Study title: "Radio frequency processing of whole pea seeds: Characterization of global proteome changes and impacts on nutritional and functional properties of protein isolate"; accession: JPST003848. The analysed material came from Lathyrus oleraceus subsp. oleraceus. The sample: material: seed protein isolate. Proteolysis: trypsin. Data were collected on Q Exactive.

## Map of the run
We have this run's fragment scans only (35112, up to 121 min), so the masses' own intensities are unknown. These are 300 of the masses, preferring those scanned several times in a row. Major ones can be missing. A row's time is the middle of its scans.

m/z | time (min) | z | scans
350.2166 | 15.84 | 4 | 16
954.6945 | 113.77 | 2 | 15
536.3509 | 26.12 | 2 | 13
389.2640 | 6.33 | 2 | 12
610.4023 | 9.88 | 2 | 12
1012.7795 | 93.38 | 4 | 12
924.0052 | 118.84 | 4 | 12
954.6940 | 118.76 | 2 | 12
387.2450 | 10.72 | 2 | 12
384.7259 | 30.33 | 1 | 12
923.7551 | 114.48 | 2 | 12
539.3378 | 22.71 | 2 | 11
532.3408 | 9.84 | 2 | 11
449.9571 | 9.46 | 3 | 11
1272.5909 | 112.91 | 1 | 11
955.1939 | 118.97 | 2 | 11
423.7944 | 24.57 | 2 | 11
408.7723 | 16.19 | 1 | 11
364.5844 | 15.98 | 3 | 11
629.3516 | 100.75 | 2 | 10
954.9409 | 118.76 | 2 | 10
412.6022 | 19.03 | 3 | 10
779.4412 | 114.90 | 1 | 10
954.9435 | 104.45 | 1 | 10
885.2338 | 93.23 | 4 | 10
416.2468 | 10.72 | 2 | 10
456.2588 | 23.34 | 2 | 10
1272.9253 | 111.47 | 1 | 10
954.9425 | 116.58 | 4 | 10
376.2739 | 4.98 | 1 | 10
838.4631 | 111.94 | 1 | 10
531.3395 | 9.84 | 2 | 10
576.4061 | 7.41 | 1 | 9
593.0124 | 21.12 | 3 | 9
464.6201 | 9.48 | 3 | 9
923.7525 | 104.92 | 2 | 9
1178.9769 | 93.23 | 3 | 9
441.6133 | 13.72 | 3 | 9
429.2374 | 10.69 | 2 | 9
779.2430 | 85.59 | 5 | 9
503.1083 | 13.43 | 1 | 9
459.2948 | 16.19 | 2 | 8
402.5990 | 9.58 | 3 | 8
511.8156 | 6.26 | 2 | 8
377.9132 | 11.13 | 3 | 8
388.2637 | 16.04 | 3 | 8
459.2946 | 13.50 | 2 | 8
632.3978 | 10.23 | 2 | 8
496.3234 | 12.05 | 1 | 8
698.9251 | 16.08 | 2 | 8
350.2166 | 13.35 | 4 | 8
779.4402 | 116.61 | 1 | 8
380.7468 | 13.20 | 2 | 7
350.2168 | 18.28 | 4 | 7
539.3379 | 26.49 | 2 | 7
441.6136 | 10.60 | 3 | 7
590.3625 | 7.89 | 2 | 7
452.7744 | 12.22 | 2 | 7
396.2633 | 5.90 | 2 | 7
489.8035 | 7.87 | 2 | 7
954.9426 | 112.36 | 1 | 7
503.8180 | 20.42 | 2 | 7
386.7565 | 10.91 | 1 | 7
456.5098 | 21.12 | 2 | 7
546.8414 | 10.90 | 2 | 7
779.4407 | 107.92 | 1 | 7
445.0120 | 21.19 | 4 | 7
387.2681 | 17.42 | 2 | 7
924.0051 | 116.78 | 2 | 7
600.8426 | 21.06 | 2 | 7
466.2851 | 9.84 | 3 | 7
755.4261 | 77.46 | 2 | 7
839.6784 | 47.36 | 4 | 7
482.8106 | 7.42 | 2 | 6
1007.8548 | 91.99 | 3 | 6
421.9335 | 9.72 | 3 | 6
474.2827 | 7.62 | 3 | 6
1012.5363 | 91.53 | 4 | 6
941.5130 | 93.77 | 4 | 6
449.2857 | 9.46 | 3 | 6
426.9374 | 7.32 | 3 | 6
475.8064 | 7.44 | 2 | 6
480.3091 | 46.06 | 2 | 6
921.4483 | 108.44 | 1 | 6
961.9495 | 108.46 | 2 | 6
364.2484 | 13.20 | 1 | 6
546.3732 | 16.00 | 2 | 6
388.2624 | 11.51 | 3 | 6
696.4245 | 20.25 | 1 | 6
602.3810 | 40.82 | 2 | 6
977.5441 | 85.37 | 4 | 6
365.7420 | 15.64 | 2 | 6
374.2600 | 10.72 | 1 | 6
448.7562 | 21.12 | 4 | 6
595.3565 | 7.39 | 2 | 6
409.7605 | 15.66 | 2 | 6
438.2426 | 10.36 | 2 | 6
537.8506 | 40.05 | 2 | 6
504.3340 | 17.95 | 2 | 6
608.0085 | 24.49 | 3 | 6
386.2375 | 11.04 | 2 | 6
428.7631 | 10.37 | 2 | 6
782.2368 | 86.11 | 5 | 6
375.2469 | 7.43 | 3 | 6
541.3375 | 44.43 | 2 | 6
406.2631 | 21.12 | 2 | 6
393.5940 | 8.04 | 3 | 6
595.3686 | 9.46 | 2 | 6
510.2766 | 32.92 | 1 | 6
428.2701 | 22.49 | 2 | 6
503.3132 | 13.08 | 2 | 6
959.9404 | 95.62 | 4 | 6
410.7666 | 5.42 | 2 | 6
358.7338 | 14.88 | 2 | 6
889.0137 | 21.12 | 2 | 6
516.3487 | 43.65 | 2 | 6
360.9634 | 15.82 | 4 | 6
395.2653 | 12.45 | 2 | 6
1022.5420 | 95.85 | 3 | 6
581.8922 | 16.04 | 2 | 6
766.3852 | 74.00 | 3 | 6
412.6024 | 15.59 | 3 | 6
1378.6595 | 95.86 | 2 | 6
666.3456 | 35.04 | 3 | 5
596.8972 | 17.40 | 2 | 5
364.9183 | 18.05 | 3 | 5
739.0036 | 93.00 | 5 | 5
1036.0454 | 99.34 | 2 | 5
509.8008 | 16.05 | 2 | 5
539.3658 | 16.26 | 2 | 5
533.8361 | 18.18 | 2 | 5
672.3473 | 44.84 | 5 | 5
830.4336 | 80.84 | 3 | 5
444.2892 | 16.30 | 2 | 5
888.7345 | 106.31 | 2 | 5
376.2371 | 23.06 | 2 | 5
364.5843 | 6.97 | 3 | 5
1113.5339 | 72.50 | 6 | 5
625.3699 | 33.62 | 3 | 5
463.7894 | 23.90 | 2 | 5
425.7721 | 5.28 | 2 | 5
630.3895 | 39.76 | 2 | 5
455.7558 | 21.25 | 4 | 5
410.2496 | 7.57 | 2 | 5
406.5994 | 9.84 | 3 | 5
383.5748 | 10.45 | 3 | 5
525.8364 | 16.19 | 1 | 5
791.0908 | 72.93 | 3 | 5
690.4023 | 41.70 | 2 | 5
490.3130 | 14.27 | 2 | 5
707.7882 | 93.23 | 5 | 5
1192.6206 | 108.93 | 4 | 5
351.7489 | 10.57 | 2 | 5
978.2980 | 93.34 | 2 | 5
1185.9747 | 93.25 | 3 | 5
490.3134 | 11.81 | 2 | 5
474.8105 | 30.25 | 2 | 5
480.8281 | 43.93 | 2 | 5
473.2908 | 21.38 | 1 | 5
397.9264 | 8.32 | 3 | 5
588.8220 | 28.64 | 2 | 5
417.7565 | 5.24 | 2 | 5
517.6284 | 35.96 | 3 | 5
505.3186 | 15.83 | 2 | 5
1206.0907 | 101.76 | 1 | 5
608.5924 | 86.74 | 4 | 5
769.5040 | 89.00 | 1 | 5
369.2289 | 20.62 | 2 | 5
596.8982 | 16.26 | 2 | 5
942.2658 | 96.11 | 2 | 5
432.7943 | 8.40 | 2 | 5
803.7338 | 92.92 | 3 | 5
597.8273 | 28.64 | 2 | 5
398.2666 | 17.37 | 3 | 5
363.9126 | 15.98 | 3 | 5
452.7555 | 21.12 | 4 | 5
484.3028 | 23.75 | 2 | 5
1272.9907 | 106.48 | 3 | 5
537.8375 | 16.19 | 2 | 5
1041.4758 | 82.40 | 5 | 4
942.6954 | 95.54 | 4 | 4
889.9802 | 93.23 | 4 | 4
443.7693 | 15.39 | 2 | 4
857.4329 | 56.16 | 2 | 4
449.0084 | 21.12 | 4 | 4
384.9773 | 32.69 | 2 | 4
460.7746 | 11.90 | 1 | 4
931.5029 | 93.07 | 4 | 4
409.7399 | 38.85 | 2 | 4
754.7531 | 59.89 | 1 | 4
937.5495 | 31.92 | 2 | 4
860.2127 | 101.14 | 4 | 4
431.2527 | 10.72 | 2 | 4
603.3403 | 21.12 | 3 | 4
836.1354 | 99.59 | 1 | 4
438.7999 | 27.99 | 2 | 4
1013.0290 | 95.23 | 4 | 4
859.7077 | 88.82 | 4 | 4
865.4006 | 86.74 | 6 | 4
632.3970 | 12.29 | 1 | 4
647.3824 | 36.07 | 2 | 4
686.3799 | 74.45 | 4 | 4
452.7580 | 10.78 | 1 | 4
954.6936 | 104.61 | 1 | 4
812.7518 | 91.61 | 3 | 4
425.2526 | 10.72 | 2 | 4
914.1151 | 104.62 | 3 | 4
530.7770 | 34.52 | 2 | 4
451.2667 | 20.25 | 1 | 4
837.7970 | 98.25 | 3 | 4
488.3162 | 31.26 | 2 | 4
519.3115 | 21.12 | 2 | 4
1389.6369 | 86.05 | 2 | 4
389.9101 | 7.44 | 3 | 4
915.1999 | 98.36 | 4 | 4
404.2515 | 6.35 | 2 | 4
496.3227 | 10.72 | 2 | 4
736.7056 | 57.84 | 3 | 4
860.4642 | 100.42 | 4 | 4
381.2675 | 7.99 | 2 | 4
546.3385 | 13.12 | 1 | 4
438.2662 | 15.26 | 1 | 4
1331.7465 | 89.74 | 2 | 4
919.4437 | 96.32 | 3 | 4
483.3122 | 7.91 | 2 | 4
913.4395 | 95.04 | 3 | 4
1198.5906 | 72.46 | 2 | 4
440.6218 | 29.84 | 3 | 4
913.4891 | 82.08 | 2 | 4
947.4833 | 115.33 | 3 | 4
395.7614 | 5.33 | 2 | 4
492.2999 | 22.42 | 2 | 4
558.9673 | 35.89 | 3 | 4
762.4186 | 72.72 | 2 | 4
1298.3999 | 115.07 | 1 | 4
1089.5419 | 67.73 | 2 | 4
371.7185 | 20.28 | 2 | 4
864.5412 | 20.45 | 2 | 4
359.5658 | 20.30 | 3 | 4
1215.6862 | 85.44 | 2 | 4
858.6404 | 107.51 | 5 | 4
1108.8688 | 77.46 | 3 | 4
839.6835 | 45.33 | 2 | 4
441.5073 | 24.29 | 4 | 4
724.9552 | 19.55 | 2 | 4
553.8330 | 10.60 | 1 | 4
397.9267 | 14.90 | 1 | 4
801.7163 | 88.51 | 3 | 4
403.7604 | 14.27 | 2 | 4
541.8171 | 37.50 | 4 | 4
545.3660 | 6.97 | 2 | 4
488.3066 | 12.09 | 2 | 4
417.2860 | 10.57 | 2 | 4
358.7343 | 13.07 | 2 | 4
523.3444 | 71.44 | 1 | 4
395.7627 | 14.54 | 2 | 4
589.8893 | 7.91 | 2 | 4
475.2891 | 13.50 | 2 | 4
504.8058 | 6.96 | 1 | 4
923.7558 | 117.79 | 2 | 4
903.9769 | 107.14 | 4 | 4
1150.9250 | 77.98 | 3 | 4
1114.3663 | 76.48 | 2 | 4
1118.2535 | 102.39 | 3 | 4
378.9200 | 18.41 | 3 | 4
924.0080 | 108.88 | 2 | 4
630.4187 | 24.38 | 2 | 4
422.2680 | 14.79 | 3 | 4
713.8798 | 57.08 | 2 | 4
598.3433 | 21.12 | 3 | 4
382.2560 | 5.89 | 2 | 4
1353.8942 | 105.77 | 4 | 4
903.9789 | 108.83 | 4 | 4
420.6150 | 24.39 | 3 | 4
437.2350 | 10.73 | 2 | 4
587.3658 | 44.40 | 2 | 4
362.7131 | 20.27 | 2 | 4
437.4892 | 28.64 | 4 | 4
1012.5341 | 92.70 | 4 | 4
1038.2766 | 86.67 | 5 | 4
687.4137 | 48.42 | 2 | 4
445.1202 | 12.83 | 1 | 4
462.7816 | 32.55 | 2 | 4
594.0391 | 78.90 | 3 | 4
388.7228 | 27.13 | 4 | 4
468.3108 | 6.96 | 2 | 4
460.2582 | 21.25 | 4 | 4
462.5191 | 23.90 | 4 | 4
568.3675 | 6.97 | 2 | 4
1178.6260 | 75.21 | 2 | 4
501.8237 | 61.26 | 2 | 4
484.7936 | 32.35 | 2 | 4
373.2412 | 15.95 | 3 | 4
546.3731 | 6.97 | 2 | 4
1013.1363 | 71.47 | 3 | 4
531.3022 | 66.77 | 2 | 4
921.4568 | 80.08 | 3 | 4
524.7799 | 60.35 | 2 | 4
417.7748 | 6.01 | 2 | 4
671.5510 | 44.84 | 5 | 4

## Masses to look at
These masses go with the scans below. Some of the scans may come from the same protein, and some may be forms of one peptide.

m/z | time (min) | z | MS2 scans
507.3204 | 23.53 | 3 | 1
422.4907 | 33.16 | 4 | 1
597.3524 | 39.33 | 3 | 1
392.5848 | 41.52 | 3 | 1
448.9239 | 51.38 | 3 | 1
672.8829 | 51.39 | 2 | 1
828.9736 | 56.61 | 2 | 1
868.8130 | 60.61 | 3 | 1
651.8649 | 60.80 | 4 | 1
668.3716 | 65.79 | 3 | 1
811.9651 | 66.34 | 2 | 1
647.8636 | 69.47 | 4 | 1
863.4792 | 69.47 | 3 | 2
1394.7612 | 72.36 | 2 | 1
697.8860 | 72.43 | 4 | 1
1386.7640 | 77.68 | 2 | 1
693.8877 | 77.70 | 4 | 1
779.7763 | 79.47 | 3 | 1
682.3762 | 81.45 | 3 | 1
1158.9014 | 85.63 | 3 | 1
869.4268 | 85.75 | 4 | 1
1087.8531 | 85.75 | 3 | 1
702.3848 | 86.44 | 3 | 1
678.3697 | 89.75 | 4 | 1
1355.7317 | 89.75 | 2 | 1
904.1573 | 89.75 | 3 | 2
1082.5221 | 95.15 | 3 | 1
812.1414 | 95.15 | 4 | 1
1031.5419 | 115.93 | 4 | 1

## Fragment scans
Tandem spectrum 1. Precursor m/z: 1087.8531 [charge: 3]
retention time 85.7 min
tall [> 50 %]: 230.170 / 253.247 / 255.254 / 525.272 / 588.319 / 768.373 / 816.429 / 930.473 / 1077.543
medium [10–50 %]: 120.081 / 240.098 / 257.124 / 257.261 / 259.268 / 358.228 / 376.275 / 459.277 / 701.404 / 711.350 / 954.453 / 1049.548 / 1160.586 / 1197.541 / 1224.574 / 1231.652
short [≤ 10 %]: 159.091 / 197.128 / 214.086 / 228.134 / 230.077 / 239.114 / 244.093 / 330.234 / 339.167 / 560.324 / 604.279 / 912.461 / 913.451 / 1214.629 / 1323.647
Identified fragments: 376.275: y1, 525.272: y2, 711.350: y3, 768.373: y4, 954.453: y5, 1197.541: y7, 358.228: b1, 459.277: b2, 588.319: b3, 701.404: b4, 816.429: b5, 930.473: b6, 1077.543: b7, 1224.574: b8, 1323.647: b9, 912.461: b6-H2O, 913.451: b6-NH3, 330.234: a1, 560.324: a3, 1049.548: a7, 228.134: int(VQ), 230.077: int(DN), 244.093: int(NE), 257.124: int(QQ), 120.081: imm. F, 159.091: imm. W, 230.170: intact tag
Interpretation: [+229.1629]-QTEIDNFM[+15.9949]VQQLDGTVNEWGWC[+45.9877]K[+229.1629]
Assignment confidence: 0.90

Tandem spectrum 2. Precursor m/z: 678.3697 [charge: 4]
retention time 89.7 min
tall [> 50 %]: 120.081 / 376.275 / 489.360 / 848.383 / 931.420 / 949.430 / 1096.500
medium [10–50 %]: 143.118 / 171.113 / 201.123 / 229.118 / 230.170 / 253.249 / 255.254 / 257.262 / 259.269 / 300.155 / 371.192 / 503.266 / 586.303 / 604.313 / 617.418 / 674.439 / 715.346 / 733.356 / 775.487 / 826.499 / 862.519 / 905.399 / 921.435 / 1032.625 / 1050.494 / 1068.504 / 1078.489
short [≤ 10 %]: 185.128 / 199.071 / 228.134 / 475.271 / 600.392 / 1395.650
Identified fragments: 376.275: y1, 489.360: y2, 617.418: y3, 674.439: y4, 775.487: y5, 862.519: y6, 1032.625: y8, 503.266: b3, 604.313: b4, 733.356: b5, 848.383: b6, 949.430: b7, 1096.500: b8, 1395.650: b11, 600.392: y3-NH3, 586.303: b4-H2O, 715.346: b5-H2O, 931.420: b7-H2O, 1078.489: b8-H2O, 475.271: a3, 921.435: a7, 1068.504: a8, 143.118: int(AV-CO), 171.113: int(AV), 185.128: int(IA), 201.123: int(LS), 228.134: int(AVG), 229.118: int(DL), 300.155: int(IAD), 371.192: int(ADLA), 120.081: imm. F, 230.170: intact tag
Interpretation: (tmt)-SGETEDTFIADLAVGLSTGQIK(tmt)
Assignment confidence: 0.99

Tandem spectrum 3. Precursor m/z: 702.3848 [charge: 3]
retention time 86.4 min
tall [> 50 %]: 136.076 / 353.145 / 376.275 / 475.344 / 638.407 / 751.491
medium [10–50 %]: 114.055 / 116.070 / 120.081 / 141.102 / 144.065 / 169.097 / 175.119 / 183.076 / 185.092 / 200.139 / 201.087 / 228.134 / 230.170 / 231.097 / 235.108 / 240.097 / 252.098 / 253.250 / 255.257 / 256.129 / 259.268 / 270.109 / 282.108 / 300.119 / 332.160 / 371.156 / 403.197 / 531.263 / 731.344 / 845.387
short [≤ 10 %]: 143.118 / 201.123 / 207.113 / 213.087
Identified fragments: 376.275: y1, 475.344: y2, 638.407: y3, 751.491: y4, 114.055: b1, 201.087: b2, 183.076: b2-H2O, 270.109: b3-H2O, 371.156: b4-H2O, 141.102: int(PA-CO), 169.097: int(PA), 185.092: int(SP), 201.123: int(IS), 207.113: int(AY-CO), 235.108: int(AY), 256.129: int(SPA), 332.160: int(PAY), 403.197: int(PAYA), 136.076: imm. Y, 230.170: intact tag
Interpretation: (ac)-ASSTISPAYAYTVLYVK(tmt)
Assignment confidence: 0.90

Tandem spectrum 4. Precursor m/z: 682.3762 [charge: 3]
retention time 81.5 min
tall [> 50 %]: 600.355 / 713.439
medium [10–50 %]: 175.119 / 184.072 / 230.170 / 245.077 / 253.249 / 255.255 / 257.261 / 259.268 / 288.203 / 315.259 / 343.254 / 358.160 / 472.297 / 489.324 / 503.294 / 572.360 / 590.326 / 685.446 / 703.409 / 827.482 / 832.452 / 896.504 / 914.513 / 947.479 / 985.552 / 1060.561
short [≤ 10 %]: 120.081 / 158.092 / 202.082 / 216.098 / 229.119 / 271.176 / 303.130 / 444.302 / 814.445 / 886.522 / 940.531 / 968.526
Identified fragments: 175.119: y1, 288.203: y2, 503.294: y4, 590.326: y5, 703.409: y6, 832.452: y7, 947.479: y8, 1060.561: y9, 343.254: b1, 472.297: b2, 600.355: b3, 713.439: b4, 827.482: b5, 914.513: b6, 985.552: b7, 158.092: y1-NH3, 271.176: y2-NH3, 814.445: y7-H2O, 896.504: b6-H2O, 968.526: b7-NH3, 315.259: a1, 444.302: a2, 572.360: a3, 685.446: a4, 886.522: a6, 184.072: int(NS-H2O), 202.082: int(NS), 216.098: int(SQ), 229.119: int(ID), 245.077: int(DE), 303.130: int(SSQ), 358.160: int(IDE), 230.170: intact tag
Interpretation: (tmt)-IEQLNSAIDEISSQLR
Assignment confidence: 0.99

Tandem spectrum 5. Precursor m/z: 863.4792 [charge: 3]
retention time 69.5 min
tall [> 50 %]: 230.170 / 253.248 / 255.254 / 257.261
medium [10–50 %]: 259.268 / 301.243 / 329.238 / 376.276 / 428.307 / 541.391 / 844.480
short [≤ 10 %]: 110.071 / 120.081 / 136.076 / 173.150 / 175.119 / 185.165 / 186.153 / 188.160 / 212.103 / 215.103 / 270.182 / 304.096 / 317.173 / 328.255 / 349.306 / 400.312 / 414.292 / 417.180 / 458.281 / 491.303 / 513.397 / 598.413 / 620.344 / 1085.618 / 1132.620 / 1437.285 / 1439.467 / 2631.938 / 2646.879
Identified fragments: 376.276: y1, 491.303: y2, 620.344: y3, 329.238: b1, 428.307: b2, 541.391: b3, 598.413: b4, 844.480: b6, 1085.618: b9, 301.243: a1, 400.312: a2, 513.397: a3, 270.182: int(VIG), 304.096: int(GMD), 417.180: int(IGMD), 120.081: imm. F, 136.076: imm. Y, 230.170: intact tag
Interpretation: (tmt)-VVIGMDVAASEFYK(tmt)EDK(tmt)
Assignment confidence: 0.99

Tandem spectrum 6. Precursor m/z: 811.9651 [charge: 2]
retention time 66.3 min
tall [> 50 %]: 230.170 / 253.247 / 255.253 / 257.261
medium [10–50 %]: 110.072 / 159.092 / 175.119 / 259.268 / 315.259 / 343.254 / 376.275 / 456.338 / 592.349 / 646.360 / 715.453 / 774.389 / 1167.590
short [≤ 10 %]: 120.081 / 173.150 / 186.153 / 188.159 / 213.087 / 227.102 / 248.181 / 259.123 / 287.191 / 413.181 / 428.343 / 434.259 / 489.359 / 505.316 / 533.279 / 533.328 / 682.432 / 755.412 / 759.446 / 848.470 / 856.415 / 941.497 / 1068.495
Identified fragments: 376.275: y1, 505.316: y2, 592.349: y3, 755.412: y4, 941.497: y5, 1167.590: y7, 343.254: b1, 456.338: b2, 682.432: b4, 315.259: a1, 428.343: a2, 413.181: int(PEW), 159.092: imm. W, 230.170: intact tag
Interpretation: (tmt)-LLPEWYSEK(tmt)
Assignment confidence: 0.99

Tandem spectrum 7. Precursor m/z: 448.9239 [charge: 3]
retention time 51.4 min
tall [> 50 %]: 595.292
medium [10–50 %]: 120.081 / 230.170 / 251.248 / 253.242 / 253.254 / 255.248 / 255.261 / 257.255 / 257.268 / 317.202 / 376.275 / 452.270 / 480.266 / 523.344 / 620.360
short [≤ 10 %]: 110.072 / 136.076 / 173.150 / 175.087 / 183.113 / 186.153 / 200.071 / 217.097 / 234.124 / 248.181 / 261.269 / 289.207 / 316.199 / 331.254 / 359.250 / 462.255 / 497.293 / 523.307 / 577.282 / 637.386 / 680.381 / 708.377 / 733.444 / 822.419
Identified fragments: 376.275: y1, 523.344: y2, 637.386: y3, 317.202: b1, 480.266: b2, 595.292: b3, 708.377: b4, 822.419: b5, 359.250: y1-NH3, 620.360: y3-NH3, 733.444: y4-NH3, 462.255: b2-H2O, 577.282: b3-H2O, 289.207: a1, 452.270: a2, 680.381: a4, 120.081: imm. F, 136.076: imm. Y, 230.170: intact tag
Interpretation: (tmt)-SYDLNFK(tmt)
Assignment confidence: 0.99

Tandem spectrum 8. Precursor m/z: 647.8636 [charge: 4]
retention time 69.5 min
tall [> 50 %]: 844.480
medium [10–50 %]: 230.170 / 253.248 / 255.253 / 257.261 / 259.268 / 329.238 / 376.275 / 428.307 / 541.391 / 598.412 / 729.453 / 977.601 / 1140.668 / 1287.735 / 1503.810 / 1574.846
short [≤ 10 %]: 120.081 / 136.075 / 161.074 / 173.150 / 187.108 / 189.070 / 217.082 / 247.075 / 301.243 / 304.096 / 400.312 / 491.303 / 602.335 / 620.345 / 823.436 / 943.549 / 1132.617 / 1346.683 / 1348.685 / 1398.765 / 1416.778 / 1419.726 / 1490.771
The same neutral mass as scan 5, at another charge and at about the same time. The peaks in common include that scan's b1, b2, b3, b4, b6, y1, y2 and y3.
Identified fragments: 376.275: y1, 491.303: y2, 620.345: y3, 977.601: y4, 1140.668: y5, 1287.735: y6, 1416.778: y7, 1503.810: y8, 1574.846: y9, 329.238: b1, 428.307: b2, 541.391: b3, 598.412: b4, 729.453: b5, 844.480: b6, 943.549: b7, 602.335: y3-H2O, 1398.765: y7-H2O, 301.243: a1, 400.312: a2, 161.074: int(GM-CO), 189.070: int(GM), 217.082: int(SE), 247.075: int(MD), 304.096: int(GMD), 120.081: imm. F, 136.075: imm. Y, 230.170: intact tag
Interpretation: (tmt)-VVIGMDVAASEFYK(tmt)EDK(tmt)
Assignment confidence: 0.99

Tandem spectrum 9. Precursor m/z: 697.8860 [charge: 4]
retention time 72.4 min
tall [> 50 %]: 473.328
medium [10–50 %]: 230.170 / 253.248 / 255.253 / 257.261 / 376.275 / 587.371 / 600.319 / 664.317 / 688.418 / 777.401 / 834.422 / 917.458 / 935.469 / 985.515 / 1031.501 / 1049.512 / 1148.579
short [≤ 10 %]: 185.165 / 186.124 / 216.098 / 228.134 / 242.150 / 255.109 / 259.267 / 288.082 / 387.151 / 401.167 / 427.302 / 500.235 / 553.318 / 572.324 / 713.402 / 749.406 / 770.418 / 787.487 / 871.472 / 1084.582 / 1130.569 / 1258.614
Identified fragments: 376.275: y1, 473.328: y2, 587.371: y3, 688.418: y4, 787.487: y5, 664.317: b4, 777.401: b5, 834.422: b6, 935.469: b7, 1049.512: b8, 1148.579: b9, 600.319: b4-CH4SO, 713.402: b5-CH4SO, 871.472: b7-CH4SO, 917.458: b7-H2O, 985.515: b8-CH4SO, 1031.501: b8-H2O, 1084.582: b9-CH4SO, 1130.569: b9-H2O, 749.406: a5, 216.098: int(TN), 228.134: int(VQ), 242.150: int(QI), 288.082: int(GDD), 387.151: int(VGDD), 401.167: int(GDDL), 230.170: intact tag
Interpretation: (tmt)-M(ox)TGEIGTNVQIVGDDLLVTNPK(tmt)
Assignment confidence: 0.99

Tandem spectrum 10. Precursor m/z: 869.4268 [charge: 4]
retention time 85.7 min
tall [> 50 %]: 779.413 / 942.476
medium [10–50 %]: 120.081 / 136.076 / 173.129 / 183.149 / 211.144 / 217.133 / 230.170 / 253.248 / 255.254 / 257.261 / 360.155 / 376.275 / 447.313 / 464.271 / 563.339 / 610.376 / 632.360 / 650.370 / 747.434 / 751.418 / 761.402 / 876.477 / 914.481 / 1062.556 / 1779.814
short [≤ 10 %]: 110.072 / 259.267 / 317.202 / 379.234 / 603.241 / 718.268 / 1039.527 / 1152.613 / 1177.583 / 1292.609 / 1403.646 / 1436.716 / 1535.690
Identified fragments: 376.275: y1, 447.313: y2, 610.376: y3, 747.434: y4, 876.477: y5, 1062.556: y6, 1177.583: y7, 1292.609: y8, 1535.690: y10, 1779.814: y12, 317.202: b1, 464.271: b2, 563.339: b3, 650.370: b4, 779.413: b5, 942.476: b6, 1039.527: b7, 1152.613: b8, 1403.646: y9-NH3, 632.360: b4-H2O, 761.402: b5-H2O, 751.418: a5, 914.481: a6, 183.149: int(PI-CO), 211.144: int(PI), 360.155: int(DPF), 603.241: int(PFDQD), 718.268: int(PFDQDD), 110.072: imm. H, 120.081: imm. F, 136.076: imm. Y, 230.170: intact tag
Interpretation: (tmt)-SFVSEYPIVSIEDPFDQDDWEHYAK(tmt)
Assignment confidence: 0.99

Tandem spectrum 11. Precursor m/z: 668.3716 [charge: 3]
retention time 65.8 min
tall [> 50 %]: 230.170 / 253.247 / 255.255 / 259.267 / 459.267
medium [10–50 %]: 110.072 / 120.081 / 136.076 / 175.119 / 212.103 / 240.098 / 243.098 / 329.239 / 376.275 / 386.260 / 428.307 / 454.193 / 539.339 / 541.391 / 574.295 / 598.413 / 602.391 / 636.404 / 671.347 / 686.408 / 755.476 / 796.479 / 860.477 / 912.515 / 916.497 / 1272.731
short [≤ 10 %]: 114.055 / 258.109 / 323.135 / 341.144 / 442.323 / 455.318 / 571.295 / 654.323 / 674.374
Compared with scan 5, the neutral mass is about 585.32 Da lighter. Shared peaks include that scan's b1, b2, b3, b4 and y1.
Identified fragments: 376.275: y1, 539.339: y2, 686.408: y3, 329.239: b1, 428.307: b2, 541.391: b3, 598.413: b4, 860.477: b6, 796.479: b6-CH4SO, 120.081: imm. F, 136.076: imm. Y, 230.170: intact tag
Interpretation: (tmt)-VVIGM(ox)DVAASEFYK(tmt)
Assignment confidence: 0.99

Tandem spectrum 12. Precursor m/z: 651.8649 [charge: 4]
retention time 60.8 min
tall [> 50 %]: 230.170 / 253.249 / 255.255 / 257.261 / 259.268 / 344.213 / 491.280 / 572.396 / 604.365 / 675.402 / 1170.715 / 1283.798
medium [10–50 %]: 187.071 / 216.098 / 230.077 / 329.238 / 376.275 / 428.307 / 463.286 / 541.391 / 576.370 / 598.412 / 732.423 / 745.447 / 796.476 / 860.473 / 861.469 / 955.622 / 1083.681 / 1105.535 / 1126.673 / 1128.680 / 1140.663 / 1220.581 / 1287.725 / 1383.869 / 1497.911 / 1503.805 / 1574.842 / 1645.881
Compared with scan 8, this peptide measures about 16.01 Da heavier. Shared peaks include that scan's b2, b3, b4, y1, y5, y6, y8 and y9. Moved by the same mass: scan 8's b5 to 745.447, b6 to 860.473.
Identified fragments: 376.275: y1, 1140.663: y5, 1287.725: y6, 1503.805: y8, 1574.842: y9, 1645.881: y10, 329.238: b1, 428.307: b2, 541.391: b3, 598.412: b4, 745.447: b5, 860.473: b6, 796.476: b6-CH4SO, 230.170: intact tag
Interpretation: (tmt)-VVIGM(ox)DVAASEFYK(tmt)EDK(tmt)
Assignment confidence: 0.90
Probable co-eluting peptide: (tmt)-NFLAGEEDNVISQVQRPVK(tmt) [z=4] - 491.280: b2, 572.396: y3, 604.365: b3, 675.402: b4, 732.423: b5, 861.469: b6, 955.622: y6, 1083.681: y7, 1105.535: b8, 1170.715: y8, 1283.798: y9

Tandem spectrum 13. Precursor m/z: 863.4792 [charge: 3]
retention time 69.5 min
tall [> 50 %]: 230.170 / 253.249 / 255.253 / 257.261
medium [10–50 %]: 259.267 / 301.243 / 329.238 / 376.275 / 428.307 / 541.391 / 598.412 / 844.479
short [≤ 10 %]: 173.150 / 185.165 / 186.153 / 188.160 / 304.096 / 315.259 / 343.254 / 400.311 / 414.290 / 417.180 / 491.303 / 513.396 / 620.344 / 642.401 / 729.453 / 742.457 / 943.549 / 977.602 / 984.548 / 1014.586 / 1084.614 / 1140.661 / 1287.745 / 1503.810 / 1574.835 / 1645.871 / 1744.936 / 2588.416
Same precursor as scan 5 and at about the same time. The peaks in common include that scan's b1, b2, b3, b4, b6, y1, y2 and y3.
Identified fragments: 376.275: y1, 491.303: y2, 620.344: y3, 977.602: y4, 1140.661: y5, 1287.745: y6, 1503.810: y8, 1574.835: y9, 1645.871: y10, 1744.936: y11, 329.238: b1, 428.307: b2, 541.391: b3, 598.412: b4, 729.453: b5, 844.479: b6, 943.549: b7, 1014.586: b8, 301.243: a1, 400.311: a2, 513.396: a3, 2588.416: precursor, 304.096: int(GMD), 417.180: int(IGMD), 230.170: intact tag
Interpretation: (tmt)-VVIGMDVAASEFYK(tmt)EDK(tmt)
Assignment confidence: 0.99

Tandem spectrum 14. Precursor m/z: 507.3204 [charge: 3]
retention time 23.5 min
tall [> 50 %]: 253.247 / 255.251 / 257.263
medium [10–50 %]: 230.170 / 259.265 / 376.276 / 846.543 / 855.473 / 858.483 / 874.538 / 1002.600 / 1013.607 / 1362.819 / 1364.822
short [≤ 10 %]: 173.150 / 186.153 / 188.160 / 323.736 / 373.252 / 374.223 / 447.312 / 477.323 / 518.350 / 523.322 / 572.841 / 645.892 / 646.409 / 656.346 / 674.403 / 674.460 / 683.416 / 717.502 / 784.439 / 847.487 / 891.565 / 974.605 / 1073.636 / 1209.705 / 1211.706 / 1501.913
Identified fragments: 376.276: y1, 447.312: y2, 518.350: y3, 646.409: y4, 674.460: b2, 373.252: b3++, 874.538: b4, 1002.600: b5, 1073.636: b6, 572.841: b7++, 717.502: a3, 846.543: a4, 974.605: a5, 230.170: intact tag
Interpretation: (tmt)-K(tmt)SAEQAAK(tmt)
Assignment confidence: 0.90

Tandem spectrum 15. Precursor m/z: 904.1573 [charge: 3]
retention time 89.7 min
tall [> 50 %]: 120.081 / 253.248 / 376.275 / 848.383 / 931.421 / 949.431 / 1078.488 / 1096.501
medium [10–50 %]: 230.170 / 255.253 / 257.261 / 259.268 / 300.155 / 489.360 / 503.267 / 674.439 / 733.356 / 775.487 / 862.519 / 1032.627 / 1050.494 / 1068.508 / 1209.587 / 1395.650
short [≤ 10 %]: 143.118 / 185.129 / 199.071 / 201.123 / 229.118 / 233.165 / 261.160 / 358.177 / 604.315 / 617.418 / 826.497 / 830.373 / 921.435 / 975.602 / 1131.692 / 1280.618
Same neutral mass as scan 2, in a different charge state and at about the same time. The peaks in common include that scan's b11, y1, y2, y3, y4, y5, y6 and y8.
Identified fragments: 376.275: y1, 489.360: y2, 617.418: y3, 674.439: y4, 775.487: y5, 862.519: y6, 975.602: y7, 1032.627: y8, 1131.692: y9, 503.267: b3, 604.315: b4, 733.356: b5, 848.383: b6, 949.431: b7, 1096.501: b8, 1209.587: b9, 1280.618: b10, 1395.650: b11, 830.373: b6-H2O, 931.421: b7-H2O, 1078.488: b8-H2O, 921.435: a7, 1068.508: a8, 185.129: int(IA), 201.123: int(LS), 229.118: int(DL), 233.165: int(FI-CO), 261.160: int(FI), 300.155: int(IAD), 120.081: imm. F, 230.170: intact tag
Interpretation: (tmt)-SGETEDTFIADLAVGLSTGQIK(tmt)
Assignment confidence: 0.99

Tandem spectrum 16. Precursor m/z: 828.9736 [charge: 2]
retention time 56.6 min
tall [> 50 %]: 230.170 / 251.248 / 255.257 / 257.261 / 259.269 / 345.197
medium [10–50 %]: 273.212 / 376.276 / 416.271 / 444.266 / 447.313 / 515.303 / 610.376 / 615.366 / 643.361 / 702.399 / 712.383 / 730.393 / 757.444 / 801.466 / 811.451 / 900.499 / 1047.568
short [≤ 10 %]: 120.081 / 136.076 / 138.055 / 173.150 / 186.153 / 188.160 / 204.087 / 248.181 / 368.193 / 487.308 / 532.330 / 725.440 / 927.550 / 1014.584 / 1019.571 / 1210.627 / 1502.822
Identified fragments: 376.276: y1, 447.313: y2, 610.376: y3, 757.444: y4, 927.550: y6, 1014.584: y7, 345.197: b1, 444.266: b2, 515.303: b3, 643.361: b4, 730.393: b5, 900.499: b7, 1047.568: b8, 1210.627: b9, 712.383: b5-H2O, 811.451: b6-H2O, 416.271: a2, 487.308: a3, 615.366: a4, 702.399: a5, 1019.571: a8, 120.081: imm. F, 136.076: imm. Y, 230.170: intact tag
Interpretation: (tmt)-DVAQSVAFYAK(tmt)
Assignment confidence: 0.99

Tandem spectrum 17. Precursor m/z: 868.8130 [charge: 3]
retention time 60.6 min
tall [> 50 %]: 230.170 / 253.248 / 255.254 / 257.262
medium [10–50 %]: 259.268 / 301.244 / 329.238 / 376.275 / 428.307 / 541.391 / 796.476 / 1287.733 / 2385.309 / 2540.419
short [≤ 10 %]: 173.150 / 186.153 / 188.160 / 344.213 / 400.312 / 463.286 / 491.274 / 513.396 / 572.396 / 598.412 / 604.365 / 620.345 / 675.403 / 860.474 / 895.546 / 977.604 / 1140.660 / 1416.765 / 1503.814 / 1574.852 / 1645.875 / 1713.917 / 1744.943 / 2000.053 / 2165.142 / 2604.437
Same neutral mass as scan 12, at another charge and at about the same time. Recurring here: scan 12's b4, b6, y1, y5, y6, y8, y9 and y10.
Identified fragments: 376.275: y1, 620.345: y3, 977.604: y4, 1140.660: y5, 1287.733: y6, 1416.765: y7, 1503.814: y8, 1574.852: y9, 1645.875: y10, 1744.943: y11, 329.238: b1, 428.307: b2, 541.391: b3, 598.412: b4, 860.474: b6, 796.476: b6-CH4SO, 895.546: b7-CH4SO, 2165.142: b16-CH4SO, 301.244: a1, 400.312: a2, 513.396: a3, 230.170: intact tag
Interpretation: (tmt)-VVIGM(ox)DVAASEFYK(tmt)EDK(tmt)
Assignment confidence: 0.99

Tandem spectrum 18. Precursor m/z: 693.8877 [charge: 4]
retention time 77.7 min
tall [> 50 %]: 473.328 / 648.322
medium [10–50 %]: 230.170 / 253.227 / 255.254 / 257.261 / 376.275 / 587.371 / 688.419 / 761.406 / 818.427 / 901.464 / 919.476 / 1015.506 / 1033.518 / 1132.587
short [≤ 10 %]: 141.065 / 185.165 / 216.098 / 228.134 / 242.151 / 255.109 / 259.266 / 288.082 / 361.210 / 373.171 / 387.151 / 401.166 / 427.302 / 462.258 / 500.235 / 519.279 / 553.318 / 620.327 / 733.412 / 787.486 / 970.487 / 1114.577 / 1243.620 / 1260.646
Compared with scan 9, the neutral mass is about 15.99 Da lighter. Shared peaks include scan 9's y1, y2, y3, y4 and y5. Shifted by that mass: that scan's b4 to 648.322, b5 to 761.406, b6 to 818.427, b7 to 919.476, b8 to 1033.518.
Identified fragments: 376.275: y1, 473.328: y2, 587.371: y3, 688.419: y4, 787.486: y5, 361.210: b1, 462.258: b2, 519.279: b3, 648.322: b4, 761.406: b5, 818.427: b6, 919.476: b7, 1033.518: b8, 1132.587: b9, 1260.646: b10, 901.464: b7-H2O, 1015.506: b8-H2O, 1114.577: b9-H2O, 1243.620: b10-NH3, 620.327: a4, 733.412: a5, 216.098: int(TN), 228.134: int(VQ), 242.151: int(QI), 288.082: int(GDD), 387.151: int(VGDD), 401.166: int(GDDL), 230.170: intact tag
Interpretation: (tmt)-MTGEIGTNVQIVGDDLLVTNPK(tmt)
Assignment confidence: 0.99

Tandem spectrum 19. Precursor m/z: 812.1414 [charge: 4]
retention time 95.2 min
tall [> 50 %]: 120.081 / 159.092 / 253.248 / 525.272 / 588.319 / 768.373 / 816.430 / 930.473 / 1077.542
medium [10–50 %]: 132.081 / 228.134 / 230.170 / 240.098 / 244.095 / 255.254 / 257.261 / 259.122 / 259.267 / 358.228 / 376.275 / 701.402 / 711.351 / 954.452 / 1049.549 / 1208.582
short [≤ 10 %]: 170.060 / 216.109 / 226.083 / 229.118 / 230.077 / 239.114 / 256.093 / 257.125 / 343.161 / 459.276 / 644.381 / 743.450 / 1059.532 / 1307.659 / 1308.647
Against scan 1, this peptide measures about 16.00 Da lighter. The peaks in common include scan 1's b5, b6, b7, y1, y2, y3, y4 and y5. Shifted by that mass: that scan's b8 to 1208.582, b9 to 1307.659.
Identified fragments: 376.275: y1, 525.272: y2, 711.351: y3, 768.373: y4, 954.452: y5, 358.228: b1, 459.276: b2, 588.319: b3, 701.402: b4, 816.430: b5, 930.473: b6, 1077.542: b7, 1208.582: b8, 1307.659: b9, 1059.532: b7-H2O, 1049.549: a7, 228.134: int(VQ), 229.118: int(ID), 230.077: int(DN), 257.125: int(QQ), 343.161: int(IDN), 120.081: imm. F, 159.092: imm. W, 230.170: intact tag
Interpretation: [+229.1629]-QTEIDNFMVQQLDGTVNEWGWC[+45.9877]K[+229.1629]
Assignment confidence: 0.90

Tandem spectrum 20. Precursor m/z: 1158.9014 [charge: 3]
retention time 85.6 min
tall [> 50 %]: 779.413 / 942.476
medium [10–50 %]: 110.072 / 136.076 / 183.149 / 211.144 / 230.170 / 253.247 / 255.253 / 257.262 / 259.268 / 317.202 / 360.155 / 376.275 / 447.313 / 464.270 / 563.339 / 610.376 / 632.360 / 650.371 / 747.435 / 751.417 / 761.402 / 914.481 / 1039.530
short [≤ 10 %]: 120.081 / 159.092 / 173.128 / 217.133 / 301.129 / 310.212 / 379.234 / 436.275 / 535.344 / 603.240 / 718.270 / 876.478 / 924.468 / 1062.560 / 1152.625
The same neutral mass as scan 10, in a different charge state and at about the same time. Shared peaks include scan 10's b6, b7, y1, y2, y3, y4, y5 and y6.
Identified fragments: 376.275: y1, 447.313: y2, 610.376: y3, 747.435: y4, 876.478: y5, 1062.560: y6, 317.202: b1, 464.270: b2, 563.339: b3, 650.371: b4, 779.413: b5, 942.476: b6, 1039.530: b7, 632.360: b4-H2O, 761.402: b5-H2O, 924.468: b6-H2O, 436.275: a2, 535.344: a3, 751.417: a5, 914.481: a6, 183.149: int(PI-CO), 211.144: int(PI), 301.129: int(HY), 310.212: int(PIV), 360.155: int(DPF), 603.240: int(PFDQD), 718.270: int(PFDQDD), 110.072: imm. H, 120.081: imm. F, 136.076: imm. Y, 159.092: imm. W, 230.170: intact tag
Interpretation: (tmt)-SFVSEYPIVSIEDPFDQDDWEHYAK(tmt)
Assignment confidence: 0.99

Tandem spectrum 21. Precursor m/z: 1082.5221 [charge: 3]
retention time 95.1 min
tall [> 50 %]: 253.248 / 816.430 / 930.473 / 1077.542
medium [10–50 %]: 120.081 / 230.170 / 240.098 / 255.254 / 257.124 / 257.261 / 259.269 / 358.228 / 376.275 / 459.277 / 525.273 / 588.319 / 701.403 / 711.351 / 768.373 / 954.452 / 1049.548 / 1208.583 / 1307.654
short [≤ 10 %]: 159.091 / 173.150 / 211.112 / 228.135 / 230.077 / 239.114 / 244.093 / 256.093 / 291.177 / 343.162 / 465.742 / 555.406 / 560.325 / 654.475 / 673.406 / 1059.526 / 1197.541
Same neutral mass as scan 19, at another charge and at about the same time. Shared peaks include that scan's b7, b8, b9, y1, y2, y3, y4 and y5.
Identified fragments: 376.275: y1, 525.273: y2, 711.351: y3, 768.373: y4, 954.452: y5, 1197.541: y7, 358.228: b1, 459.277: b2, 588.319: b3, 701.403: b4, 816.430: b5, 930.473: b6, 1077.542: b7, 1208.583: b8, 1307.654: b9, 1059.526: b7-H2O, 560.325: a3, 673.406: a4, 1049.548: a7, 228.135: int(VQ), 230.077: int(DN), 244.093: int(NE), 257.124: int(QQ), 343.162: int(IDN), 120.081: imm. F, 159.091: imm. W, 230.170: intact tag
Interpretation: [+229.1629]-QTEIDNFMVQQLDGTVNEWGWC[+45.9877]K[+229.1629]
Assignment confidence: 0.90

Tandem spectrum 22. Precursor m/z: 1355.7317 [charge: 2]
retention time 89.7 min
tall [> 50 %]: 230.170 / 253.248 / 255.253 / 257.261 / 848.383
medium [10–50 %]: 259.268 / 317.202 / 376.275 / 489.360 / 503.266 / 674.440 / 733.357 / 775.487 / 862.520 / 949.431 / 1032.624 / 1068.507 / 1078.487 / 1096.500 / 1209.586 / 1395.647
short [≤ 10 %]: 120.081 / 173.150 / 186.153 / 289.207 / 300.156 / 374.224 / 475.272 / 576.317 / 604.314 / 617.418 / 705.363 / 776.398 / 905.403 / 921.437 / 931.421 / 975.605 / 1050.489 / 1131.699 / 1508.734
Same neutral mass as scan 2, in a different charge state and at about the same time. Recurring here: that scan's b11, y1, y2, y3, y4, y5, y6 and y8.
Identified fragments: 376.275: y1, 489.360: y2, 617.418: y3, 674.440: y4, 775.487: y5, 862.520: y6, 975.605: y7, 1032.624: y8, 1131.699: y9, 317.202: b1, 374.224: b2, 503.266: b3, 604.314: b4, 733.357: b5, 848.383: b6, 949.431: b7, 1096.500: b8, 1209.586: b9, 1395.647: b11, 1508.734: b12, 931.421: b7-H2O, 1078.487: b8-H2O, 289.207: a1, 475.272: a3, 576.317: a4, 705.363: a5, 921.437: a7, 1068.507: a8, 300.156: int(IAD), 120.081: imm. F, 230.170: intact tag
Interpretation: (tmt)-SGETEDTFIADLAVGLSTGQIK(tmt)
Assignment confidence: 0.99

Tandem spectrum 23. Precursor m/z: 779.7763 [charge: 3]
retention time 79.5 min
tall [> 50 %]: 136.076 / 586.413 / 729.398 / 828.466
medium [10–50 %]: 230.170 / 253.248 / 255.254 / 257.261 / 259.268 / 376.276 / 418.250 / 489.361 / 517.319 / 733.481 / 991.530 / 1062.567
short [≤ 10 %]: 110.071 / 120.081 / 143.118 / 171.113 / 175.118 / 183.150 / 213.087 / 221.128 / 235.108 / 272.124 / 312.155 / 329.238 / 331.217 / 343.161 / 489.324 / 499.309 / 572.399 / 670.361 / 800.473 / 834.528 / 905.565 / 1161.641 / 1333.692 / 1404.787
Identified fragments: 376.276: y1, 489.361: y2, 586.413: y3, 733.481: y4, 834.528: y5, 905.565: y6, 331.217: b1, 418.250: b2, 517.319: b3, 729.398: b5, 828.466: b6, 991.530: b7, 1062.567: b8, 1161.641: b9, 1333.692: b11, 499.309: b3-H2O, 489.324: a3, 800.473: a6, 143.118: int(AV-CO), 171.113: int(AV), 213.087: int(PD), 235.108: int(YA), 272.124: int(VGD), 312.155: int(VPD), 343.161: int(AVGD), 120.081: imm. F, 136.076: imm. Y, 230.170: intact tag
Interpretation: (tmt)-TSVPDVYAVGDVATFPLK(tmt)
Assignment confidence: 0.99

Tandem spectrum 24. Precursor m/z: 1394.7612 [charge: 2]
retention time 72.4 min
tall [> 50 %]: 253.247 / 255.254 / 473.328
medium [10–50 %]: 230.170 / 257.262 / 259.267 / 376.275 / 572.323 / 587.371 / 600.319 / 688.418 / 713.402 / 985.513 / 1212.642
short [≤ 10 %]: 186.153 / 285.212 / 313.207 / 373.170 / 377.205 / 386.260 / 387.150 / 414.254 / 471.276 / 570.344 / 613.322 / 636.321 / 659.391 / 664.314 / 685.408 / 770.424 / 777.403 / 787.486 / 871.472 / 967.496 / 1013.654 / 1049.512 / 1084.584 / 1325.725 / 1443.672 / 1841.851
The same neutral mass as scan 9, at another charge and at about the same time. Shared peaks include that scan's b4, b5, b8, y1, y2, y3, y4 and y5.
Identified fragments: 376.275: y1, 473.328: y2, 587.371: y3, 688.418: y4, 787.486: y5, 1013.654: y7, 377.205: b1, 664.314: b4, 777.403: b5, 1049.512: b8, 570.344: y3-NH3, 414.254: b2-CH4SO, 471.276: b3-CH4SO, 600.319: b4-CH4SO, 713.402: b5-CH4SO, 770.424: b6-CH4SO, 871.472: b7-CH4SO, 985.513: b8-CH4SO, 1084.584: b9-CH4SO, 1212.642: b10-CH4SO, 1325.725: b11-CH4SO, 636.321: a4, 387.150: int(VGDD), 230.170: intact tag
Interpretation: (tmt)-M(ox)TGEIGTNVQIVGDDLLVTNPK(tmt)
Assignment confidence: 0.90

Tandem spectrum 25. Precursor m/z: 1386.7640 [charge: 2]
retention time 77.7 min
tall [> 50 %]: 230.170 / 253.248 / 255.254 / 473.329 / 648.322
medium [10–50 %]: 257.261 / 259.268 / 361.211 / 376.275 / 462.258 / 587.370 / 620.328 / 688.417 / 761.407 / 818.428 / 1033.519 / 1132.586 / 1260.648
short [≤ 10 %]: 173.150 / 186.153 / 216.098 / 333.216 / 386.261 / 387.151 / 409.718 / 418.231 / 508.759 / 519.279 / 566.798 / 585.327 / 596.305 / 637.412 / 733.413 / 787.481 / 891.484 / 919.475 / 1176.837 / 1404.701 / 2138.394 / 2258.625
The same neutral mass as scan 18, in a different charge state and at about the same time. Shared peaks include that scan's b8, b9, b10, y1, y2, y3, y4 and y5.
Identified fragments: 376.275: y1, 473.329: y2, 587.370: y3, 688.417: y4, 787.481: y5, 361.211: b1, 462.258: b2, 519.279: b3, 648.322: b4, 761.407: b5, 818.428: b6, 919.475: b7, 1033.519: b8, 1132.586: b9, 1260.648: b10, 333.216: a1, 620.328: a4, 733.413: a5, 891.484: a7, 216.098: int(TN), 387.151: int(VGDD), 230.170: intact tag
Interpretation: (tmt)-MTGEIGTNVQIVGDDLLVTNPK(tmt)
Assignment confidence: 0.99

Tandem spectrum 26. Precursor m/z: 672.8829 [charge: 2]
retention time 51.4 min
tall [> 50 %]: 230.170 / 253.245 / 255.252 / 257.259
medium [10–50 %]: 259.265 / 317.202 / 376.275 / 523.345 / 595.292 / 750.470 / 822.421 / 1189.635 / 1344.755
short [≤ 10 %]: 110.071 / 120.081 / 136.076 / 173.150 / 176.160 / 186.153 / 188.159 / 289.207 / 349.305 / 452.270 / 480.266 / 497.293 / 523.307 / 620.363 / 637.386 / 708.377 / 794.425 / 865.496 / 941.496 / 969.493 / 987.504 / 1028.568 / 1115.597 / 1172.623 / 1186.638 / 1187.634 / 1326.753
Same neutral mass as scan 7, in a different charge state and at about the same time. Recurring here: scan 7's b1, b2, b3, b4, b5, y1, y2 and y3.
Identified fragments: 376.275: y1, 523.345: y2, 637.386: y3, 750.470: y4, 865.496: y5, 1028.568: y6, 317.202: b1, 480.266: b2, 595.292: b3, 708.377: b4, 822.421: b5, 969.493: b6, 620.363: y3-NH3, 289.207: a1, 452.270: a2, 794.425: a5, 941.496: a6, 1344.755: precursor, 120.081: imm. F, 136.076: imm. Y, 230.170: intact tag
Interpretation: (tmt)-SYDLNFK(tmt)
Assignment confidence: 0.99

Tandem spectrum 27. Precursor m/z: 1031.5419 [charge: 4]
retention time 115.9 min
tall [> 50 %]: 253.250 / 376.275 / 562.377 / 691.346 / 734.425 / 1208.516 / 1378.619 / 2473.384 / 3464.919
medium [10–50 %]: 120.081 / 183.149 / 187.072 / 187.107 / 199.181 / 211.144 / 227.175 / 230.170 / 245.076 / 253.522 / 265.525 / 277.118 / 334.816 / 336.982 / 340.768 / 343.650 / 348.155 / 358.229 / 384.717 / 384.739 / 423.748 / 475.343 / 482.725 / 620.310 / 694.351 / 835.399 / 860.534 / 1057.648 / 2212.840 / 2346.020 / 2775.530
Identified fragments: 376.275: y1, 475.343: y2, 562.377: y3, 734.425: y5, 1057.648: y8, 358.229: b1, 620.310: b3, 691.346: b4, 835.399: b6, 1208.516: b9, 1378.619: b11, 183.149: int(PL-CO), 187.072: int(GE), 187.107: int(SV), 199.181: int(II-CO), 211.144: int(PL), 227.175: int(II), 245.076: int(ED), 277.118: int(FE), 348.155: int(AFE), 120.081: imm. F, 230.170: intact tag
Interpretation: [+229.1629]-QC[+45.9877]LASGEEDVAIIAFEIFDELIESPAPLLGDSVK[+229.1629]
Assignment confidence: 0.90

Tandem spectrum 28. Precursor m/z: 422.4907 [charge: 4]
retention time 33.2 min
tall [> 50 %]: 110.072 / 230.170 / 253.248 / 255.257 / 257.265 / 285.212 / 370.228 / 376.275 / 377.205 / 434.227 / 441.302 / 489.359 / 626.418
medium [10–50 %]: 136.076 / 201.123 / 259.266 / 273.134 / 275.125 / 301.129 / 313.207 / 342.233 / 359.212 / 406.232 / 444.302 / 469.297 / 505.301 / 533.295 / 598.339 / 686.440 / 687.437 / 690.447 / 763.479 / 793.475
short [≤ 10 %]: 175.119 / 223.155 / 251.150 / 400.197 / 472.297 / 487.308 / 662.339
Identified fragments: 376.275: y1, 489.359: y2, 626.418: y3, 763.479: y4, 377.205: b1, 434.227: b2, 533.295: b3, 662.339: b4, 400.197: b8+++, 370.228: b2-CH4SO, 469.297: b3-CH4SO, 598.339: b4-CH4SO, 406.232: a2, 505.301: a3, 223.155: int(HL-CO), 251.150: int(HL), 273.134: int(YH-CO), 275.125: int(HH), 301.129: int(YH), 110.072: imm. H, 136.076: imm. Y, 230.170: intact tag
Interpretation: (tmt)-M(ox)GVEVYHHLK(tmt)
Assignment confidence: 0.99

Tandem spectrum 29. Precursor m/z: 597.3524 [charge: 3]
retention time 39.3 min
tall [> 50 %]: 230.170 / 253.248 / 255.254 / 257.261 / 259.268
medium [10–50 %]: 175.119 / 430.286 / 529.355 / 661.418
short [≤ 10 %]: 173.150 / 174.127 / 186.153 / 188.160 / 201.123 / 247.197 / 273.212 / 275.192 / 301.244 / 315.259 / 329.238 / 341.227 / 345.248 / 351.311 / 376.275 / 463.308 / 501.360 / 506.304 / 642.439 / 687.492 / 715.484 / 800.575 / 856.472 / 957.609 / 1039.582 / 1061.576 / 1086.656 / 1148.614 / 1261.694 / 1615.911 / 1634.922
Identified fragments: 175.119: y1, 661.418: y3, 1061.576: y7, 1148.614: y8, 1261.694: y9, 329.238: b1, 430.286: b2, 529.355: b3, 642.439: b4, 856.472: y5-NH3, 301.244: a1, 501.360: a3, 230.170: intact tag
Interpretation: (tmt)-VTVISTSPDK(tmt)ER
Assignment confidence: 0.99

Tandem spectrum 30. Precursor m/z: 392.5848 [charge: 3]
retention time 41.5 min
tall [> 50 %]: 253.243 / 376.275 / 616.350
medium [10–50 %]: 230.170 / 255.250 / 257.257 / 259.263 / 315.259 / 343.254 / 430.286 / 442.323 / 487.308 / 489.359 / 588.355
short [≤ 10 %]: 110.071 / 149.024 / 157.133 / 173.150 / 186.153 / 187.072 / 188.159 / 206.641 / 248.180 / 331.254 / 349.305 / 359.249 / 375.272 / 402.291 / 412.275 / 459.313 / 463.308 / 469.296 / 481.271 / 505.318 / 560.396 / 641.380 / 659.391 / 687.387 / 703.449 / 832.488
Identified fragments: 376.275: y1, 489.359: y2, 560.396: y3, 343.254: b1, 430.286: b2, 487.308: b3, 616.350: b4, 687.387: b5, 359.249: y1-NH3, 412.275: b2-H2O, 469.296: b3-H2O, 315.259: a1, 402.291: a2, 459.313: a3, 588.355: a4, 659.391: a5, 187.072: int(GE), 230.170: intact tag
Interpretation: (tmt)-ISGEALK(tmt)
Assignment confidence: 0.95

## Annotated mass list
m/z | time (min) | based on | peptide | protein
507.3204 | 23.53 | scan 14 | (tmt)-K(tmt)SAEQAAK(tmt) | Monodehydroascorbate reductase (Q40977)
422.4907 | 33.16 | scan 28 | (tmt)-M(ox)GVEVYHHLK(tmt) | phosphopyruvate hydratase (A0A9D4XT24)
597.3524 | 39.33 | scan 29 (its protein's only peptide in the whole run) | (tmt)-VTVISTSPDK(tmt)ER | Cinnamoyl-Coa reductase (A0A9D4VK91) (rests on one peptide)
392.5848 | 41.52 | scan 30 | (tmt)-ISGEALK(tmt) | phosphopyruvate hydratase (A0A9D4XT24)
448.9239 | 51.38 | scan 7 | (tmt)-SYDLNFK(tmt) | phosphopyruvate hydratase (A0A9D4XT24)
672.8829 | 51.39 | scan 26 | (tmt)-SYDLNFK(tmt) | phosphopyruvate hydratase (A0A9D4XT24)
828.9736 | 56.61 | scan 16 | (tmt)-DVAQSVAFYAK(tmt) | VOC domain-containing protein (A0A9D4VV01)
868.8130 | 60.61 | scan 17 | (tmt)-VVIGM(ox)DVAASEFYK(tmt)EDK(tmt) | phosphopyruvate hydratase (A0A9D4XT24)
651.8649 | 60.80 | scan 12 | (tmt)-VVIGM(ox)DVAASEFYK(tmt)EDK(tmt) | phosphopyruvate hydratase (A0A9D4XT24)
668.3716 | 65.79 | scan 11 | (tmt)-VVIGM(ox)DVAASEFYK(tmt) | phosphopyruvate hydratase (A0A9D4XT24)
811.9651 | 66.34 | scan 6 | (tmt)-LLPEWYSEK(tmt) | Monodehydroascorbate reductase (Q40977)
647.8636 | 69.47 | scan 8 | (tmt)-VVIGMDVAASEFYK(tmt)EDK(tmt) | phosphopyruvate hydratase (A0A9D4XT24)
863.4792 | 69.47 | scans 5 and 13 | (tmt)-VVIGMDVAASEFYK(tmt)EDK(tmt) | phosphopyruvate hydratase (A0A9D4XT24)
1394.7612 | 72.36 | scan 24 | (tmt)-M(ox)TGEIGTNVQIVGDDLLVTNPK(tmt) | phosphopyruvate hydratase (A0A9D4XT24)
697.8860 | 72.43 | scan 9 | (tmt)-M(ox)TGEIGTNVQIVGDDLLVTNPK(tmt) | phosphopyruvate hydratase (A0A9D4XT24)
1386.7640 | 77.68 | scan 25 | (tmt)-MTGEIGTNVQIVGDDLLVTNPK(tmt) | phosphopyruvate hydratase (A0A9D4XT24)
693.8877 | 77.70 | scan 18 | (tmt)-MTGEIGTNVQIVGDDLLVTNPK(tmt) | phosphopyruvate hydratase (A0A9D4XT24)
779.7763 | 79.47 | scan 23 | (tmt)-TSVPDVYAVGDVATFPLK(tmt) | Monodehydroascorbate reductase (Q40977)
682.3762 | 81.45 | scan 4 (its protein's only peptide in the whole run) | (tmt)-IEQLNSAIDEISSQLR | glyceraldehyde-3-phosphate dehydrogenase (NADP(+)) (phosphorylating) (A0A9D4WKT7) (rests on one peptide)
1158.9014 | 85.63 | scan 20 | (tmt)-SFVSEYPIVSIEDPFDQDDWEHYAK(tmt) | phosphopyruvate hydratase (A0A9D4XT24)
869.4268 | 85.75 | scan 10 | (tmt)-SFVSEYPIVSIEDPFDQDDWEHYAK(tmt) | phosphopyruvate hydratase (A0A9D4XT24)
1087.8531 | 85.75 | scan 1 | [+229.1629]-QTEIDNFM[+15.9949]VQQLDGTVNEWGWC[+45.9877]K[+229.1629] | phosphopyruvate hydratase (A0A9D4XT24)
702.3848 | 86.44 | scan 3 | (ac)-ASSTISPAYAYTVLYVK(tmt) | VOC domain-containing protein (A0A9D4VV01)
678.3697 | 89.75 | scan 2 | (tmt)-SGETEDTFIADLAVGLSTGQIK(tmt) | phosphopyruvate hydratase (A0A9D4XT24)
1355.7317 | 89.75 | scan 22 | (tmt)-SGETEDTFIADLAVGLSTGQIK(tmt) | phosphopyruvate hydratase (A0A9D4XT24)
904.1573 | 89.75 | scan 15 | (tmt)-SGETEDTFIADLAVGLSTGQIK(tmt) | phosphopyruvate hydratase (A0A9D4XT24)
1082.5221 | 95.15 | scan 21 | [+229.1629]-QTEIDNFMVQQLDGTVNEWGWC[+45.9877]K[+229.1629] | phosphopyruvate hydratase (A0A9D4XT24)
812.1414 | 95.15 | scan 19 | [+229.1629]-QTEIDNFMVQQLDGTVNEWGWC[+45.9877]K[+229.1629] | phosphopyruvate hydratase (A0A9D4XT24)
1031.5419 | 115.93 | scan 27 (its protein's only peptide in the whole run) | [+229.1629]-QC[+45.9877]LASGEEDVAIIAFEIFDELIESPAPLLGDSVK[+229.1629] | Importin N-terminal domain-containing protein (A0A9D5BRD9) (rests on one peptide)

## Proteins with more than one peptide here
- Scans 1, 2, 5, 7, 8, 9, 10, 11, 12, 13, 15, 17, 18, 19, 20, 21, 22, 24, 25, 26, 28 and 30: 9 peptides of phosphopyruvate hydratase (KIW84_031434, A0A9D4XT24). These scans cover residues 86-108, 189-198, 245-268, 278-284, 289-335 and 382-403 of its 444 residues.
- Scans 3 and 16: 2 peptides of VOC domain-containing protein (KIW84_075951, A0A9D4VV01). These scans cover residues 2-29 of its 142 residues.
- Scans 6, 14 and 23: 3 peptides of Monodehydroascorbate reductase (Q40977). These scans cover residues 76-84, 286-303 and 319-326 of its 433 residues.